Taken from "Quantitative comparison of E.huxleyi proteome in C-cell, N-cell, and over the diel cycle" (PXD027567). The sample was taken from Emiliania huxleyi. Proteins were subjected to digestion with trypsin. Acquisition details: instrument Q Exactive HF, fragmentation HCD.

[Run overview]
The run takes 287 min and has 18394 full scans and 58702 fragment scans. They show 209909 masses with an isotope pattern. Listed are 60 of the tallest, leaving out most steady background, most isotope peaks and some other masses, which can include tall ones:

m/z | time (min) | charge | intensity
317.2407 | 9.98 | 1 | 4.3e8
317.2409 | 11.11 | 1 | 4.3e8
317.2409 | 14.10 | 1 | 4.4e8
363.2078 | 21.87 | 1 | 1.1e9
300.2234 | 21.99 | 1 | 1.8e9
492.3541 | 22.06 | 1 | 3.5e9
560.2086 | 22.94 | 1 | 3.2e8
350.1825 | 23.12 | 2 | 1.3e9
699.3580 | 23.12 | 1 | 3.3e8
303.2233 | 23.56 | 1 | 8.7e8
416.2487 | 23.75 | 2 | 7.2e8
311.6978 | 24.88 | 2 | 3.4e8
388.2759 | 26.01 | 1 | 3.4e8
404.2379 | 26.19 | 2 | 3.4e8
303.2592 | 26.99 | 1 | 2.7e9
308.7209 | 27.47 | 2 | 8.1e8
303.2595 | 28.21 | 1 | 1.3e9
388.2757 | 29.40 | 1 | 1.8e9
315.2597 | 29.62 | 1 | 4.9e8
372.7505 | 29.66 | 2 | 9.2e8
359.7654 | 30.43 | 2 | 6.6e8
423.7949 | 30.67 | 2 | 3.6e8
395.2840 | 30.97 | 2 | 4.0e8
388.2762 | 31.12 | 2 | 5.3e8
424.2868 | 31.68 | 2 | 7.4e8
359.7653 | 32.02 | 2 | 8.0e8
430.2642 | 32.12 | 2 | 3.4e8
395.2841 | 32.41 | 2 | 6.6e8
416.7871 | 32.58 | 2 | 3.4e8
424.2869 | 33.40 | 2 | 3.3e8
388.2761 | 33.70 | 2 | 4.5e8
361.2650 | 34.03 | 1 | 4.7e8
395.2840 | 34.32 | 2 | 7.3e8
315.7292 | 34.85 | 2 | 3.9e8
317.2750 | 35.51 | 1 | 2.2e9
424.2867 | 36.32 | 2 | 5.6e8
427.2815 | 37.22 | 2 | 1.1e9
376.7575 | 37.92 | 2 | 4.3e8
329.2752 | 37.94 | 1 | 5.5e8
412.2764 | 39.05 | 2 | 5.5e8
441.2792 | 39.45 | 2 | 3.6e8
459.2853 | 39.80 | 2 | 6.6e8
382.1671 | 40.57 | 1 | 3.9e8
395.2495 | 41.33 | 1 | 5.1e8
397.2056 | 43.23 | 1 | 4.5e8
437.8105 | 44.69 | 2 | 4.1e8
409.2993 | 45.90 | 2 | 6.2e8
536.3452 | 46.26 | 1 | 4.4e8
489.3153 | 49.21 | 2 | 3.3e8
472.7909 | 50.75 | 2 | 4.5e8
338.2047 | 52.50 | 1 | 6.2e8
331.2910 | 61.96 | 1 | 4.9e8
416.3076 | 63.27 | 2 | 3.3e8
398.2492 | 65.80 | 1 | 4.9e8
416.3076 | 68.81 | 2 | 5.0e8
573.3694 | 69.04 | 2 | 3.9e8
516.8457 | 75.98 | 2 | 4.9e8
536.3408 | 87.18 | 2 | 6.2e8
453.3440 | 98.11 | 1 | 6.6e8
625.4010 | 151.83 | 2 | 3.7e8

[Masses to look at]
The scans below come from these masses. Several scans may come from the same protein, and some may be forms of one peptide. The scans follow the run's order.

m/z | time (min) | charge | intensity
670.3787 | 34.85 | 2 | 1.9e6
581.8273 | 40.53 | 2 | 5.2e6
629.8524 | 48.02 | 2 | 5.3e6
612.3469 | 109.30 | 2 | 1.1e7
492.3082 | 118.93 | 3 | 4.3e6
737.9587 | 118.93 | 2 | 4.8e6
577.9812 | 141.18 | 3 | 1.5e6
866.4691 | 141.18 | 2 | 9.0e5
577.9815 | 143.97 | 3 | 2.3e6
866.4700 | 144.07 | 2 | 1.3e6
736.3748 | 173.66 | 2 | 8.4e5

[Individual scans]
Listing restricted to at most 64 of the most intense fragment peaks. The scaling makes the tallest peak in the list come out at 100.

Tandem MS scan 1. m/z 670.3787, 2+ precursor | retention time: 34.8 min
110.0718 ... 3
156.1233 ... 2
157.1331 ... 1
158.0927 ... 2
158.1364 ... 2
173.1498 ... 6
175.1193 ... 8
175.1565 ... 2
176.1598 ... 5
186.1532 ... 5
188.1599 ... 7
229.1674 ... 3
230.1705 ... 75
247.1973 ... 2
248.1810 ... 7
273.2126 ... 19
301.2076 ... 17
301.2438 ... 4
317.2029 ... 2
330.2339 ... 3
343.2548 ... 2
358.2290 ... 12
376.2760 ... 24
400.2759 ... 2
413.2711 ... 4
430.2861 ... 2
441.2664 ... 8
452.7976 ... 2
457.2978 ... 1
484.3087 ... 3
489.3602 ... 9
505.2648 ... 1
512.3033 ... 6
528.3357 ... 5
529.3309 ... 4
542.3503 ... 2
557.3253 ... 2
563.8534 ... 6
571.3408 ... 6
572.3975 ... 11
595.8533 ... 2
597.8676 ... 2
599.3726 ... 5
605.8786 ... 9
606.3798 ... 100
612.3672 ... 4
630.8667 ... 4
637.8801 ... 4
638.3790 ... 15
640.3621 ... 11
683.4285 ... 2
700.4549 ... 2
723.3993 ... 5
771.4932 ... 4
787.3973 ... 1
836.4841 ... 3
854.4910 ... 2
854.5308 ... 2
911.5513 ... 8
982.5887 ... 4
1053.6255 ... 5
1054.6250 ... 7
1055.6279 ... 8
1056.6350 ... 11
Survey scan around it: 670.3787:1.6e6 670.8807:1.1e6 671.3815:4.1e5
Assignments: y1 (376.2760), y2 (489.3602), b1 (301.2076), b2 (358.2290), b3 (505.2648), y3-CH4SO (572.3975), y4-CH4SO (700.4549), y5-CH4SO (771.4932), b3-CH4SO (441.2664), b4-CH4SO (512.3033), b5-CH4SO (640.3621), b6-CH4SO (787.3973), a1 (273.2126), a2 (330.2339), precursor-CH4SO 2+ (638.3790), tag ion (230.1705)
Possible sequences:
1. (+229.16)-AGM(+15.99)AQM(+15.99)LK(+229.16) - 0.98
Source protein: pyridoxal 5'-phosphate synthase (glutamine hydrolyzing) (EMIHUDRAFT_426056, R1BXE3)

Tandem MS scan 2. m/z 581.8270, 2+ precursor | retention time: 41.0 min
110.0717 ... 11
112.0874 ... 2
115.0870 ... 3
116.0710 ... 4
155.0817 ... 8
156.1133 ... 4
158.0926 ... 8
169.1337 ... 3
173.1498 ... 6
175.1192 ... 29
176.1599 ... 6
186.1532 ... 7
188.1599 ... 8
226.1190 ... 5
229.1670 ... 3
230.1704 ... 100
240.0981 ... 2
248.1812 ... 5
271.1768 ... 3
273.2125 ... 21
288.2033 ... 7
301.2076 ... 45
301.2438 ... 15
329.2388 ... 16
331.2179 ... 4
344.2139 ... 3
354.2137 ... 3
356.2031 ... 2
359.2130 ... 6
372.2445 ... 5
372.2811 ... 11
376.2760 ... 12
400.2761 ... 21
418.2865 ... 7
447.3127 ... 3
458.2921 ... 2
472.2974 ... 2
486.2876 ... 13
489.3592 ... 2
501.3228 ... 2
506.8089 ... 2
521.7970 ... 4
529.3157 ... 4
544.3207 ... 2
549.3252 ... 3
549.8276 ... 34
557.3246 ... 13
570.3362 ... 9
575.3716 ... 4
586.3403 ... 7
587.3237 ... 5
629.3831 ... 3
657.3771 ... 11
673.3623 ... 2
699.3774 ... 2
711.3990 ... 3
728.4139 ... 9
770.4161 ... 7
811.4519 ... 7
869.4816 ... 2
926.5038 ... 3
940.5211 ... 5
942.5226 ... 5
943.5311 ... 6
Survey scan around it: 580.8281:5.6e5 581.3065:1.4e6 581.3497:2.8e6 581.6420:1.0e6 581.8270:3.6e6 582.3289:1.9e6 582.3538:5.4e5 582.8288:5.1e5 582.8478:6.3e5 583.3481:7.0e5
Assignments: y1 (175.1192), y2 (288.2033), b1 (329.2388), b2 (400.2761), b3 (529.3157), b4 (586.3403), b5 (657.3771), b6 (728.4139), y1-NH3 (158.0926), y2-NH3 (271.1768), y6-CH4SO (570.3362), y7-CH4SO (699.3774), y8-CH4SO (770.4161), b7-CH4SO (811.4519), a1 (301.2438), a2 (372.2811), a3 (501.3228), a5 (629.3831), precursor-CH4SO 2+ (549.8276), imm. R-NH3 (112.0874), tag ion (230.1704)
Possible sequences:
1. (+229.16)-VAEGAAM(+15.99)IR - 0.99
Source protein: pyridoxal 5'-phosphate synthase (glutamine hydrolyzing) (EMIHUDRAFT_426056, R1BXE3)

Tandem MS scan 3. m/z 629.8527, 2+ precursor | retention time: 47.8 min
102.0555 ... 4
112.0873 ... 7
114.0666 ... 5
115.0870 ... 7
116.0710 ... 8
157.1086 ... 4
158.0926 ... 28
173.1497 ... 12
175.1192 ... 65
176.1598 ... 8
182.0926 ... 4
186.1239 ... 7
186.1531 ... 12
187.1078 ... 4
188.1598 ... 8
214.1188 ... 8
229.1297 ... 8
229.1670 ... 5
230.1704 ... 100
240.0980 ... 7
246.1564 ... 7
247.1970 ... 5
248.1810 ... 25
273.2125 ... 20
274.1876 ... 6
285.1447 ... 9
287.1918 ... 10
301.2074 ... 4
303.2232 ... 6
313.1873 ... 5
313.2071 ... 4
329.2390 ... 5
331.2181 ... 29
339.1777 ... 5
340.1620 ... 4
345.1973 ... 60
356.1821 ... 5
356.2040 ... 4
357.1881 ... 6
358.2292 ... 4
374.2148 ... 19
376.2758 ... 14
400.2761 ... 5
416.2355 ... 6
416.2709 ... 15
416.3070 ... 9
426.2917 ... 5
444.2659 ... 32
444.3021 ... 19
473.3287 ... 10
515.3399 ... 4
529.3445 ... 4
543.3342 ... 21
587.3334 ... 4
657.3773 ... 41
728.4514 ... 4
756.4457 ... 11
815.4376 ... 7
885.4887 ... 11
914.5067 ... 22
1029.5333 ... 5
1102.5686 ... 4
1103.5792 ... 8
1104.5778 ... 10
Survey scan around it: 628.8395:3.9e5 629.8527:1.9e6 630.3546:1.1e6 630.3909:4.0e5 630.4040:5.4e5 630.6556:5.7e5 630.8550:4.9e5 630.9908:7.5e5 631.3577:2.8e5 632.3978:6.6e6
Assignments: y1 (175.1192), y2 (246.1564), y3 (374.2148), y7 (815.4376), y8 (914.5067), b1 (345.1973), b2 (444.2659), b3 (543.3342), b4 (657.3773), b5 (756.4457), b6 (885.4887), y1-H2O (157.1086), y1-NH3 (158.0926), y2-NH3 (229.1297), y3-H2O (356.2040), y3-NH3 (357.1881), a2 (416.2709), a3 (515.3399), a5 (728.4514), int(VN-CO) (186.1239), int(VN) (214.1188), int(VVN) (313.1873), imm. E (102.0555), imm. R-NH3 (112.0873), tag ion (230.1704)
Possible sequences:
1. (+229.16)-DVVNVEQAR - 0.99
Source protein: pyridoxal 5'-phosphate synthase (glutamine hydrolyzing) (EMIHUDRAFT_426056, R1BXE3)

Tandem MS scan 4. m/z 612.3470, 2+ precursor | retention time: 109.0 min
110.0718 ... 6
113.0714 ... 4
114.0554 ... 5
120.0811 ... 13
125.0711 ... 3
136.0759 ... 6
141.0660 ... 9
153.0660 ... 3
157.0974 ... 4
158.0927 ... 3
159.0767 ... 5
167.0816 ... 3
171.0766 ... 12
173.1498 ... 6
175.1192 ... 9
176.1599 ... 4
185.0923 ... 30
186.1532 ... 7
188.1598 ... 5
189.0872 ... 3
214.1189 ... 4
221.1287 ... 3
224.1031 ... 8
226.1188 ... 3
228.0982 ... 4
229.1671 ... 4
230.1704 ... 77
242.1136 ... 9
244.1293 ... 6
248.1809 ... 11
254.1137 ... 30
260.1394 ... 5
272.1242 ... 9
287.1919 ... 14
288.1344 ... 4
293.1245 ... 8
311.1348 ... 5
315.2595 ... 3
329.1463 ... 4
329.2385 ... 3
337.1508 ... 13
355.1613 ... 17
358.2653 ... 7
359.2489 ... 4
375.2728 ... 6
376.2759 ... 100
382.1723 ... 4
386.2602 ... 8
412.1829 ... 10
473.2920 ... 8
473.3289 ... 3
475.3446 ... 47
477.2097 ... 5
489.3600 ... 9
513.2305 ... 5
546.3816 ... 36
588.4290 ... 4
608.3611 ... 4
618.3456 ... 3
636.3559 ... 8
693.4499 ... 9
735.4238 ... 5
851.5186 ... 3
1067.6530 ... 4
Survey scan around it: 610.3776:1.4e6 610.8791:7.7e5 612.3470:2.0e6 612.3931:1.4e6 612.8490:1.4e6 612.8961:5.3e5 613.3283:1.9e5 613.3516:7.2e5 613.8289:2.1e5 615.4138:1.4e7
Assignments: y1 (376.2759), y2 (475.3446), y3 (546.3816), y4 (693.4499), y6 (851.5186), b1 (114.0554), b2 (185.0923), b3 (272.1242), y1-H2O (358.2653), y1-NH3 (359.2489), b2-H2O (167.0816), b3-H2O (254.1137), b4-H2O (355.1613), b5-H2O (412.1829), b6-H2O (513.2305), a2 (157.0974), a3 (244.1293), int(AS-H2O) (141.0660), int(AS) (159.0767), int(ST-H2O) (171.0766), int(ST) (189.0872), imm. F (120.0811), tag ion (230.1704)
Possible sequences:
1. (+42.01)-AASTGTFAVK(+229.16) - 0.99
Source protein: pyridoxal 5'-phosphate synthase (glutamine hydrolyzing) (EMIHUDRAFT_426056, R1BXE3)
Further peaks fit a co-eluting peptide: (+229.16)-GVSYVLK(+229.16) [z=2] - b2 (386.2602), b3 (473.2920), y2 (489.3600), y3 (588.4290), b4 (636.3559), b5 (735.4238)

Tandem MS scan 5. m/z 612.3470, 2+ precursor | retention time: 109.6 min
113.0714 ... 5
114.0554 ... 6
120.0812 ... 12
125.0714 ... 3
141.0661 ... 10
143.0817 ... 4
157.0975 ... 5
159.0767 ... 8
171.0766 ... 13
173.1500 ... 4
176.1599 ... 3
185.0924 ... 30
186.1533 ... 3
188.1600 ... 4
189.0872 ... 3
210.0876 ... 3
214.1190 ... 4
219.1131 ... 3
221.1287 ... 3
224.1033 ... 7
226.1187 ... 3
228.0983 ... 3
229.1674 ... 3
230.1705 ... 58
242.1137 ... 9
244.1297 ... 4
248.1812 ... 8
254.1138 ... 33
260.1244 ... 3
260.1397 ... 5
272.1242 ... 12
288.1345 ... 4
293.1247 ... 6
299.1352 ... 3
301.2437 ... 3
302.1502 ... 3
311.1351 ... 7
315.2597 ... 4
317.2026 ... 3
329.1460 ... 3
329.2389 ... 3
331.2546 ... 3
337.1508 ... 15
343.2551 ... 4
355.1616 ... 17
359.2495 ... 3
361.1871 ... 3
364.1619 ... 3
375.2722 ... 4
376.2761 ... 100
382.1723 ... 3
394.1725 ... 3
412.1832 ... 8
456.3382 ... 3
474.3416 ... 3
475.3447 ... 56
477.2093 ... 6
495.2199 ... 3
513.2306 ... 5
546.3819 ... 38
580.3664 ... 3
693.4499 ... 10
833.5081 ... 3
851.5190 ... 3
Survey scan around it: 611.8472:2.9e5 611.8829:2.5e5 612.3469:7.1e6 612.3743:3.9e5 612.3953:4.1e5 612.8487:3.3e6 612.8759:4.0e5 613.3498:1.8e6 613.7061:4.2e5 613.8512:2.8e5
The same precursor as scan 4. The peaks in common include scan 4's b1, b2, b3, y1, y2, y3, y4 and y6.
Assignments: y1 (376.2761), y2 (475.3447), y3 (546.3819), y4 (693.4499), y6 (851.5190), b1 (114.0554), b2 (185.0924), b3 (272.1242), y1-NH3 (359.2495), y6-H2O (833.5081), b3-H2O (254.1138), b4-H2O (355.1616), b5-H2O (412.1832), b6-H2O (513.2306), a2 (157.0975), a3 (244.1297), int(AS-H2O) (141.0661), int(AS) (159.0767), int(ST-H2O) (171.0766), int(ST) (189.0872), int(FA) (219.1131), int(AST-H2O) (242.1137), int(AST) (260.1244), imm. F (120.0812), tag ion (230.1705)
Possible sequences:
1. (+42.01)-AASTGTFAVK(+229.16) - 0.99
Source protein: pyridoxal 5'-phosphate synthase (glutamine hydrolyzing) (EMIHUDRAFT_426056, R1BXE3)

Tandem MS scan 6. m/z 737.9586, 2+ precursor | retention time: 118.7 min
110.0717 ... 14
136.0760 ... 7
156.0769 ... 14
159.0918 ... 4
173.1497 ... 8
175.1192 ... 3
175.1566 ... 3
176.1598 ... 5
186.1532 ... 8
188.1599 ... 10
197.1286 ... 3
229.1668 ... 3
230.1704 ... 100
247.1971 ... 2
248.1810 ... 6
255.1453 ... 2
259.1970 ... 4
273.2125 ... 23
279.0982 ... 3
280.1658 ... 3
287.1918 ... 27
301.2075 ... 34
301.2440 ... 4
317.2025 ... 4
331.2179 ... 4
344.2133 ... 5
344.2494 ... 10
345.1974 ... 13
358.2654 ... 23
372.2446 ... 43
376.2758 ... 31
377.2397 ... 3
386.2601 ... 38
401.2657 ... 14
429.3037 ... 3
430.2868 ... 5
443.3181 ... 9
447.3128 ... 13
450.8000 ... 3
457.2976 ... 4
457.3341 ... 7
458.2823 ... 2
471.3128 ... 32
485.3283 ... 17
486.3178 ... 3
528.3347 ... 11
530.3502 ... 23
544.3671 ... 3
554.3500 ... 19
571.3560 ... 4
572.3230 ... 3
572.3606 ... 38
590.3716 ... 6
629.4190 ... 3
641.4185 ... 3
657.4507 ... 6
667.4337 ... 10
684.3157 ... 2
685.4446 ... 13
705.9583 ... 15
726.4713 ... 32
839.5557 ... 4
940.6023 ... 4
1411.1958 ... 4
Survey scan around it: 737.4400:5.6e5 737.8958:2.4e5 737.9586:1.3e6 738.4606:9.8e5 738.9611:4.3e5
Assignments: y1 (376.2758), y2 (447.3128), b1 (301.2075), b2 (372.2446), b3 (471.3128), b4 (572.3606), b5 (685.4446), y1-H2O (358.2654), y2-H2O (429.3037), y2-NH3 (430.2868), y3-CH4SO (530.3502), y4-CH4SO (629.4190), y5-CH4SO (726.4713), y6-CH4SO (839.5557), y7-CH4SO (940.6023), b4-H2O (554.3500), b5-H2O (667.4337), a1 (273.2125), a2 (344.2494), a3 (443.3181), a4 (544.3671), a5 (657.4507), precursor-CH4SO 2+ (705.9583), tag ion (230.1704)
Possible sequences:
1. (+229.16)-AAVTIPVM(+15.99)AK(+229.16) - 0.99
Source protein: pyridoxal 5'-phosphate synthase (glutamine hydrolyzing) (EMIHUDRAFT_426056, R1BXE3)

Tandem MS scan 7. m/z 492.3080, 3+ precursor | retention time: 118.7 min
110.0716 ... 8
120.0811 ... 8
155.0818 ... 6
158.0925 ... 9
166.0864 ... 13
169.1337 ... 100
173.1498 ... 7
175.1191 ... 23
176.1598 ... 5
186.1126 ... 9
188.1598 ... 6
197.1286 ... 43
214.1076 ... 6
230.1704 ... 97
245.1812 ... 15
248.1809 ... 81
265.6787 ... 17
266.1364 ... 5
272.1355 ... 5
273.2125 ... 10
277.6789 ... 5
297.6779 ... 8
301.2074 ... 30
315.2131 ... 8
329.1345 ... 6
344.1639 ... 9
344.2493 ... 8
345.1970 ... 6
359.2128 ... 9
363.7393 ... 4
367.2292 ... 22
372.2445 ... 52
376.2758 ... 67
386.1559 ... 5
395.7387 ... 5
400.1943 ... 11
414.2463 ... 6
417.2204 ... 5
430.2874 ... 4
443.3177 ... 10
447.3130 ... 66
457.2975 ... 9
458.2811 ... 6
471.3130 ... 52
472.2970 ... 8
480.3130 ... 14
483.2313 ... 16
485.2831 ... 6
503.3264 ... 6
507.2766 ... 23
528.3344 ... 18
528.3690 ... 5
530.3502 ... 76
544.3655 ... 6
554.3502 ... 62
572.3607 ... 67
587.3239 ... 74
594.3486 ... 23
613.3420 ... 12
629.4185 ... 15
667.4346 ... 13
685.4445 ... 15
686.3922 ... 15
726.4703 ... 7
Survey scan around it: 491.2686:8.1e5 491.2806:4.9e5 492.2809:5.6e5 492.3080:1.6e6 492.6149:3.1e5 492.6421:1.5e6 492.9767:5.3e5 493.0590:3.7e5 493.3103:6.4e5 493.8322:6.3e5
The same neutral mass as scan 6, in a different charge state and at about the same time. The peaks in common include scan 6's b1, b2, b3, b4, b5, y1 and y2.
Assignments: y1 (376.2758), y2 (447.3130), y3 (594.3486), y3 2+ (297.6779), y5 2+ (395.7387), b1 (301.2074), b2 (372.2445), b3 (471.3130), b4 (572.3607), b5 (685.4445), y2-NH3 (430.2874), y3-CH4SO (530.3502), y3-CH4SO 2+ (265.6787), y4-CH4SO (629.4185), y5-CH4SO (726.4703), y5-CH4SO 2+ (363.7393), b4-H2O (554.3502), b5-H2O (667.4346), a1 (273.2125), a2 (344.2493), a3 (443.3177), a4 (544.3655), int(PVM(+15.99)) (344.1639), tag ion (230.1704)
Possible sequences:
1. (+229.16)-AAVTIPVM(+15.99)AK(+229.16) - 0.99
Source protein: pyridoxal 5'-phosphate synthase (glutamine hydrolyzing) (EMIHUDRAFT_426056, R1BXE3)

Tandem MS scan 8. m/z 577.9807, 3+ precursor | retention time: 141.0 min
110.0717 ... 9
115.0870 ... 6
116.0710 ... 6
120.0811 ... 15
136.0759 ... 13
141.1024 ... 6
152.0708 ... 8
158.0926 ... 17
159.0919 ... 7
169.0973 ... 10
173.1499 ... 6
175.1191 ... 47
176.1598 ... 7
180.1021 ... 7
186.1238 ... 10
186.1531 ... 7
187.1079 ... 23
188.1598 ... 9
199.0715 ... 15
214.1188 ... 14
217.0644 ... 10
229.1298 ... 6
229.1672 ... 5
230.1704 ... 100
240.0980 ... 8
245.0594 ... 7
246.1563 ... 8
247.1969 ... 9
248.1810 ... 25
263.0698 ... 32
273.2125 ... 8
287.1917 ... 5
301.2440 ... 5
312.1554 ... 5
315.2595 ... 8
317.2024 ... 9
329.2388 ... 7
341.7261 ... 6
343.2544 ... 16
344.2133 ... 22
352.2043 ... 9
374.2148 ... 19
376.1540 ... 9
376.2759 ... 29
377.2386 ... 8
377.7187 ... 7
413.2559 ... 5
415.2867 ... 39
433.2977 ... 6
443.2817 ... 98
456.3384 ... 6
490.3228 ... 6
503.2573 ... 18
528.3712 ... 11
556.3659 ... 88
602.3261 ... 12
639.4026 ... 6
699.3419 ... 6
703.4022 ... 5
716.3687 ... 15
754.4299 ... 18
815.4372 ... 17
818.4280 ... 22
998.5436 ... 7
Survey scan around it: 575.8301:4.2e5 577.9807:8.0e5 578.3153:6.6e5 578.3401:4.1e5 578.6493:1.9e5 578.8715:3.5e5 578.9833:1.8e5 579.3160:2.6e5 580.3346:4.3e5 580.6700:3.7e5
Against scan 3, this peptide measures about 473.23 Da heavier. The peaks in common include scan 3's y1, y2, y3 and y7. Shifted by that mass: scan 3's b1 to 818.4280 (b6 here).
Assignments: y1 (175.1191), y2 (246.1563), y3 (374.2148), y4 (503.2573), y5 (602.3261), y6 (716.3687), y7 (815.4372), b1 (287.1917), b2 (344.2133), b3 (443.2817), b4 (556.3659), b5 (703.4022), b6 (818.4280), y1-NH3 (158.0926), y2-NH3 (229.1298), y6-NH3 (699.3419), b5-CH4SO (639.4026), b6-CH4SO (754.4299), a3 (415.2867), a4 (528.3712), int(VN-CO) (186.1238), int(VN) (214.1188), int(M(+15.99)D) (263.0698), int(IM(+15.99)D) (376.1540), tag ion (230.1704)
Possible sequences:
1. (+229.16)-GGVIM(+15.99)DVVNVEQAR - 0.99
Source protein: pyridoxal 5'-phosphate synthase (glutamine hydrolyzing) (EMIHUDRAFT_426056, R1BXE3)

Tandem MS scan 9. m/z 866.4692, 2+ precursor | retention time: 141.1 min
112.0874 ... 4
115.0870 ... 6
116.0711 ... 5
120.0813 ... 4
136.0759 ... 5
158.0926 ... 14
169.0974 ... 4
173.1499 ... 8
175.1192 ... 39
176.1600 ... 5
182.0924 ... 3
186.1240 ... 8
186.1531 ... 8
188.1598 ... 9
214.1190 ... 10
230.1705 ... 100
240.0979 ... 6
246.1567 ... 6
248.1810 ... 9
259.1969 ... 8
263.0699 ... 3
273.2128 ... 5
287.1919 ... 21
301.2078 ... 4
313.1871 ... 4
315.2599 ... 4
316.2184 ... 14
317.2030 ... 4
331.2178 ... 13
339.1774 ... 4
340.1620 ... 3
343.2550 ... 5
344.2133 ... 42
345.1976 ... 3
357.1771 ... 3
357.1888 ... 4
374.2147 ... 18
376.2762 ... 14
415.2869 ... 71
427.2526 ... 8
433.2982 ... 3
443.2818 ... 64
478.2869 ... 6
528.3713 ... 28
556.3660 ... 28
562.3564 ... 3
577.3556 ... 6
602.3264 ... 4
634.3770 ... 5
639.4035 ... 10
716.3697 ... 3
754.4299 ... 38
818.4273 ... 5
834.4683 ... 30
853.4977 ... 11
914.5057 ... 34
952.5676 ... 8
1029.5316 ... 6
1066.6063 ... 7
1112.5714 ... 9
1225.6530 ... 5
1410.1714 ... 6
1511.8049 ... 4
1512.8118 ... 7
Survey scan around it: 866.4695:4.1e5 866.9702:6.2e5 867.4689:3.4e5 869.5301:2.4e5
Same neutral mass as scan 8, at another charge and at about the same time. Shared peaks include scan 8's b3, b4, b6, y1, y2, y3, y5 and y6.
Assignments: y1 (175.1192), y2 (246.1567), y3 (374.2147), y5 (602.3264), y6 (716.3697), y8 (914.5057), y9 (1029.5316), b1 (287.1919), b2 (344.2133), b3 (443.2818), b4 (556.3660), b6 (818.4273), y1-NH3 (158.0926), y3-NH3 (357.1888), y10-CH4SO (1112.5714), y11-CH4SO (1225.6530), b5-CH4SO (639.4035), b6-CH4SO (754.4299), b7-CH4SO (853.4977), b8-CH4SO (952.5676), b9-CH4SO (1066.6063), a1 (259.1969), a2 (316.2184), a3 (415.2869), a4 (528.3713), precursor-CH4SO 2+ (834.4683), int(VN-CO) (186.1240), int(VN) (214.1190), int(M(+15.99)D) (263.0699), int(VVN) (313.1871), int(VEQ) (357.1771), imm. R-NH3 (112.0874), tag ion (230.1705)
Possible sequences:
1. (+229.16)-GGVIM(+15.99)DVVNVEQAR - 0.99
Source protein: pyridoxal 5'-phosphate synthase (glutamine hydrolyzing) (EMIHUDRAFT_426056, R1BXE3)

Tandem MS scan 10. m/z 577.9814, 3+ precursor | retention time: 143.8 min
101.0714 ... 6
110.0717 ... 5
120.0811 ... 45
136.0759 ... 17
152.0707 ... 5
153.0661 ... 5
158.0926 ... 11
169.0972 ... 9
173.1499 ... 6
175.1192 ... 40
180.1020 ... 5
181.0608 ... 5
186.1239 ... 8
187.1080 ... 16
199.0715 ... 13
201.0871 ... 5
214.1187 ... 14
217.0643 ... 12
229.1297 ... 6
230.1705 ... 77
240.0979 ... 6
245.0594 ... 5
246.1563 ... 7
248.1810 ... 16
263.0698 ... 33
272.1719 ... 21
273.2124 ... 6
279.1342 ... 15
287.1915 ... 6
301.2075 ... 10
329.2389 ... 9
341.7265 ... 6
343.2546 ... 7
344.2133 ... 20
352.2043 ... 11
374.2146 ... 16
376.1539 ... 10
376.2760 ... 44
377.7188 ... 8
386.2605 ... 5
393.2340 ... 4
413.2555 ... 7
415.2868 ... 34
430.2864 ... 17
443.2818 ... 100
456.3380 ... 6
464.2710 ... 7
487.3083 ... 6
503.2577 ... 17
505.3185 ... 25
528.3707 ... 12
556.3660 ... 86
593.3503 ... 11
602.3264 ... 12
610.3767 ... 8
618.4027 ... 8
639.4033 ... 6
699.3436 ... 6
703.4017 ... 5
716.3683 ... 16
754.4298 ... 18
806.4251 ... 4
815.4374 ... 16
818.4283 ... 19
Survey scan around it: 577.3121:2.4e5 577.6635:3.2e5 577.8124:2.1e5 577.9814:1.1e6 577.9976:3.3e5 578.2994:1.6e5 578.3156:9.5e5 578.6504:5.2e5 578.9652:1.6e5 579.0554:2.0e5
The same neutral mass as scan 9, at another charge, but 3 min later. Shared peaks include scan 9's b3, b4, b6, y1, y2, y3, y5 and y6.
Assignments: y1 (175.1192), y2 (246.1563), y3 (374.2146), y4 (503.2577), y5 (602.3264), y6 (716.3683), y7 (815.4374), b1 (287.1915), b2 (344.2133), b3 (443.2818), b4 (556.3660), b5 (703.4017), b6 (818.4283), y1-NH3 (158.0926), y2-NH3 (229.1297), y6-NH3 (699.3436), b5-CH4SO (639.4033), b6-CH4SO (754.4298), a3 (415.2868), a4 (528.3707), int(VN-CO) (186.1239), int(VN) (214.1187), int(M(+15.99)D) (263.0698), int(IM(+15.99)D) (376.1539), imm. Q (101.0714), tag ion (230.1705)
Possible sequences:
1. (+229.16)-GGVIM(+15.99)DVVNVEQAR - 0.99
Source protein: pyridoxal 5'-phosphate synthase (glutamine hydrolyzing) (EMIHUDRAFT_426056, R1BXE3)

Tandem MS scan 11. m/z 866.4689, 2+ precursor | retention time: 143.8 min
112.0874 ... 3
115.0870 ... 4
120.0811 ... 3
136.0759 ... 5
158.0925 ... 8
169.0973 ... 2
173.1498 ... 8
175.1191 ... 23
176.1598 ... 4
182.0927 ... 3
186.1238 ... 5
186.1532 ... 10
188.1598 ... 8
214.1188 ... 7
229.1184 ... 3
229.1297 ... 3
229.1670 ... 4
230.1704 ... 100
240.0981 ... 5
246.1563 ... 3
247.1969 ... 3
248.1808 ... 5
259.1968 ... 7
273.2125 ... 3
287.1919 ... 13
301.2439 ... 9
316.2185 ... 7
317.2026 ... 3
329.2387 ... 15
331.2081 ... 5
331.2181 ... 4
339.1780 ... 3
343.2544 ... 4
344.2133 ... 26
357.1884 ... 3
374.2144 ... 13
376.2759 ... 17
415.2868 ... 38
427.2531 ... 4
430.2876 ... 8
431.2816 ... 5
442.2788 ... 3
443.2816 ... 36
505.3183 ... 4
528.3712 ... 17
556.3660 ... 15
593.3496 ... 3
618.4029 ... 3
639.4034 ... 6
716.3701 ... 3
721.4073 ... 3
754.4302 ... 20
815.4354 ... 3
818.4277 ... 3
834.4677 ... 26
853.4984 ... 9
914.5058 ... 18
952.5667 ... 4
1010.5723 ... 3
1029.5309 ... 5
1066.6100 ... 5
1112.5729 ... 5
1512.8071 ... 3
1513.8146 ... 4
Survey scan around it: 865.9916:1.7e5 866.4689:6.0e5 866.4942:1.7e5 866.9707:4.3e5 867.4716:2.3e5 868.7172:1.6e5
Same precursor as scan 9, but 3 min later. The peaks in common include scan 9's b4, b6, y1, y2, y3, y6, y8 and y9.
Assignments: y1 (175.1191), y2 (246.1563), y3 (374.2144), y6 (716.3701), y7 (815.4354), y8 (914.5058), y9 (1029.5309), b1 (287.1919), b2 (344.2133), b3 (443.2816), b4 (556.3660), b6 (818.4277), y1-NH3 (158.0925), y2-NH3 (229.1297), y3-NH3 (357.1884), y10-CH4SO (1112.5729), b5-CH4SO (639.4034), b6-CH4SO (754.4302), b7-CH4SO (853.4984), b8-CH4SO (952.5667), b9-CH4SO (1066.6100), a1 (259.1968), a2 (316.2185), a3 (415.2868), a4 (528.3712), precursor-CH4SO 2+ (834.4677), imm. R-NH3 (112.0874), tag ion (230.1704)
Possible sequences:
1. (+229.16)-GGVIM(+15.99)DVVNVEQAR - 0.99
Source protein: pyridoxal 5'-phosphate synthase (glutamine hydrolyzing) (EMIHUDRAFT_426056, R1BXE3)

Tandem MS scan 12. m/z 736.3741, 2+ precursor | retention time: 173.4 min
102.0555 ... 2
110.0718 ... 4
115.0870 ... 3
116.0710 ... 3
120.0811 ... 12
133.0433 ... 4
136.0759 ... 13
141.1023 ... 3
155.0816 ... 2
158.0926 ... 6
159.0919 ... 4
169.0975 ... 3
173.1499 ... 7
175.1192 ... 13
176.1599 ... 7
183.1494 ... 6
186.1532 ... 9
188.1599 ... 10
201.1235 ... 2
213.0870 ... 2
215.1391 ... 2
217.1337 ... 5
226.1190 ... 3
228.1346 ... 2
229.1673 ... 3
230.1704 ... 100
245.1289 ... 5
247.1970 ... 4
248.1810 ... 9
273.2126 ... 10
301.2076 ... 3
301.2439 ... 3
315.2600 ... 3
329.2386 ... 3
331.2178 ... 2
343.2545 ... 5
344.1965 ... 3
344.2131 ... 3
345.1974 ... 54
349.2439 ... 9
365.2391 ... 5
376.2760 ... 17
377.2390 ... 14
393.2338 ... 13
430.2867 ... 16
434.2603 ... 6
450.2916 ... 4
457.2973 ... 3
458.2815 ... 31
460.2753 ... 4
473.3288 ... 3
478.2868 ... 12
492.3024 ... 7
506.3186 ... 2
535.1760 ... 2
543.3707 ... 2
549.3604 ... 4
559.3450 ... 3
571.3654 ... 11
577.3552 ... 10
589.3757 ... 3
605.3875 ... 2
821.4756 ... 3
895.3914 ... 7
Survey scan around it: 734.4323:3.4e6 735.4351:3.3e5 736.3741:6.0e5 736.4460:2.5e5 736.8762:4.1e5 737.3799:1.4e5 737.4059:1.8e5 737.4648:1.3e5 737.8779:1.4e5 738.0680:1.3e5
Assignments: y1 (175.1192), y7 (895.3914), b1 (377.2390), b2 (478.2868), b3 (577.3552), b5 (821.4756), y1-NH3 (158.0926), y4-NH3 (535.1760), b2-H2O (460.2753), b3-H2O (559.3450), a1 (349.2439), a2 (450.2916), a3 (549.3604), imm. F (120.0811), imm. C(cam) (133.0433), tag ion (230.1704)
Possible sequences:
1. (+229.16)-FTVPFVC(+57.02)GC(+57.02)R - 0.75
Source protein: pyridoxal 5'-phosphate synthase (glutamine hydrolyzing) (EMIHUDRAFT_426056, R1BXE3), if the peptide is right

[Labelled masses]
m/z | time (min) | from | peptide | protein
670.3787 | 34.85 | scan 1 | (+229.16)-AGM(+15.99)AQM(+15.99)LK(+229.16) | pyridoxal 5'-phosphate synthase (glutamine hydrolyzing) (R1BXE3)
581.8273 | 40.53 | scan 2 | (+229.16)-VAEGAAM(+15.99)IR | pyridoxal 5'-phosphate synthase (glutamine hydrolyzing) (R1BXE3)
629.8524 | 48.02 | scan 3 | (+229.16)-DVVNVEQAR | pyridoxal 5'-phosphate synthase (glutamine hydrolyzing) (R1BXE3)
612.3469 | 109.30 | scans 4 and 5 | (+42.01)-AASTGTFAVK(+229.16) | pyridoxal 5'-phosphate synthase (glutamine hydrolyzing) (R1BXE3)
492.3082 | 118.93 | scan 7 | (+229.16)-AAVTIPVM(+15.99)AK(+229.16) | pyridoxal 5'-phosphate synthase (glutamine hydrolyzing) (R1BXE3)
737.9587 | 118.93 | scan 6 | (+229.16)-AAVTIPVM(+15.99)AK(+229.16) | pyridoxal 5'-phosphate synthase (glutamine hydrolyzing) (R1BXE3)
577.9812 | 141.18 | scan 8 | (+229.16)-GGVIM(+15.99)DVVNVEQAR | pyridoxal 5'-phosphate synthase (glutamine hydrolyzing) (R1BXE3)
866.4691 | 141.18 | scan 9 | (+229.16)-GGVIM(+15.99)DVVNVEQAR | pyridoxal 5'-phosphate synthase (glutamine hydrolyzing) (R1BXE3)
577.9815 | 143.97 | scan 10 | (+229.16)-GGVIM(+15.99)DVVNVEQAR | pyridoxal 5'-phosphate synthase (glutamine hydrolyzing) (R1BXE3)
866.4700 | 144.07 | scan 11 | (+229.16)-GGVIM(+15.99)DVVNVEQAR | pyridoxal 5'-phosphate synthase (glutamine hydrolyzing) (R1BXE3)
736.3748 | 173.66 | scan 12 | (+229.16)-FTVPFVC(+57.02)GC(+57.02)R (uncertain) | pyridoxal 5'-phosphate synthase (glutamine hydrolyzing) (R1BXE3), if the peptide is right

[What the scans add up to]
- Scans 1, 2, 3, 4, 5, 6, 7, 8, 9, 10 and 11: 6 peptides of pyridoxal 5'-phosphate synthase (glutamine hydrolyzing) (EMIHUDRAFT_426056, R1BXE3). These scans cover residues 2-33, 73-82 and 140-148 of its 312 residues. Scan 12 may belong here too.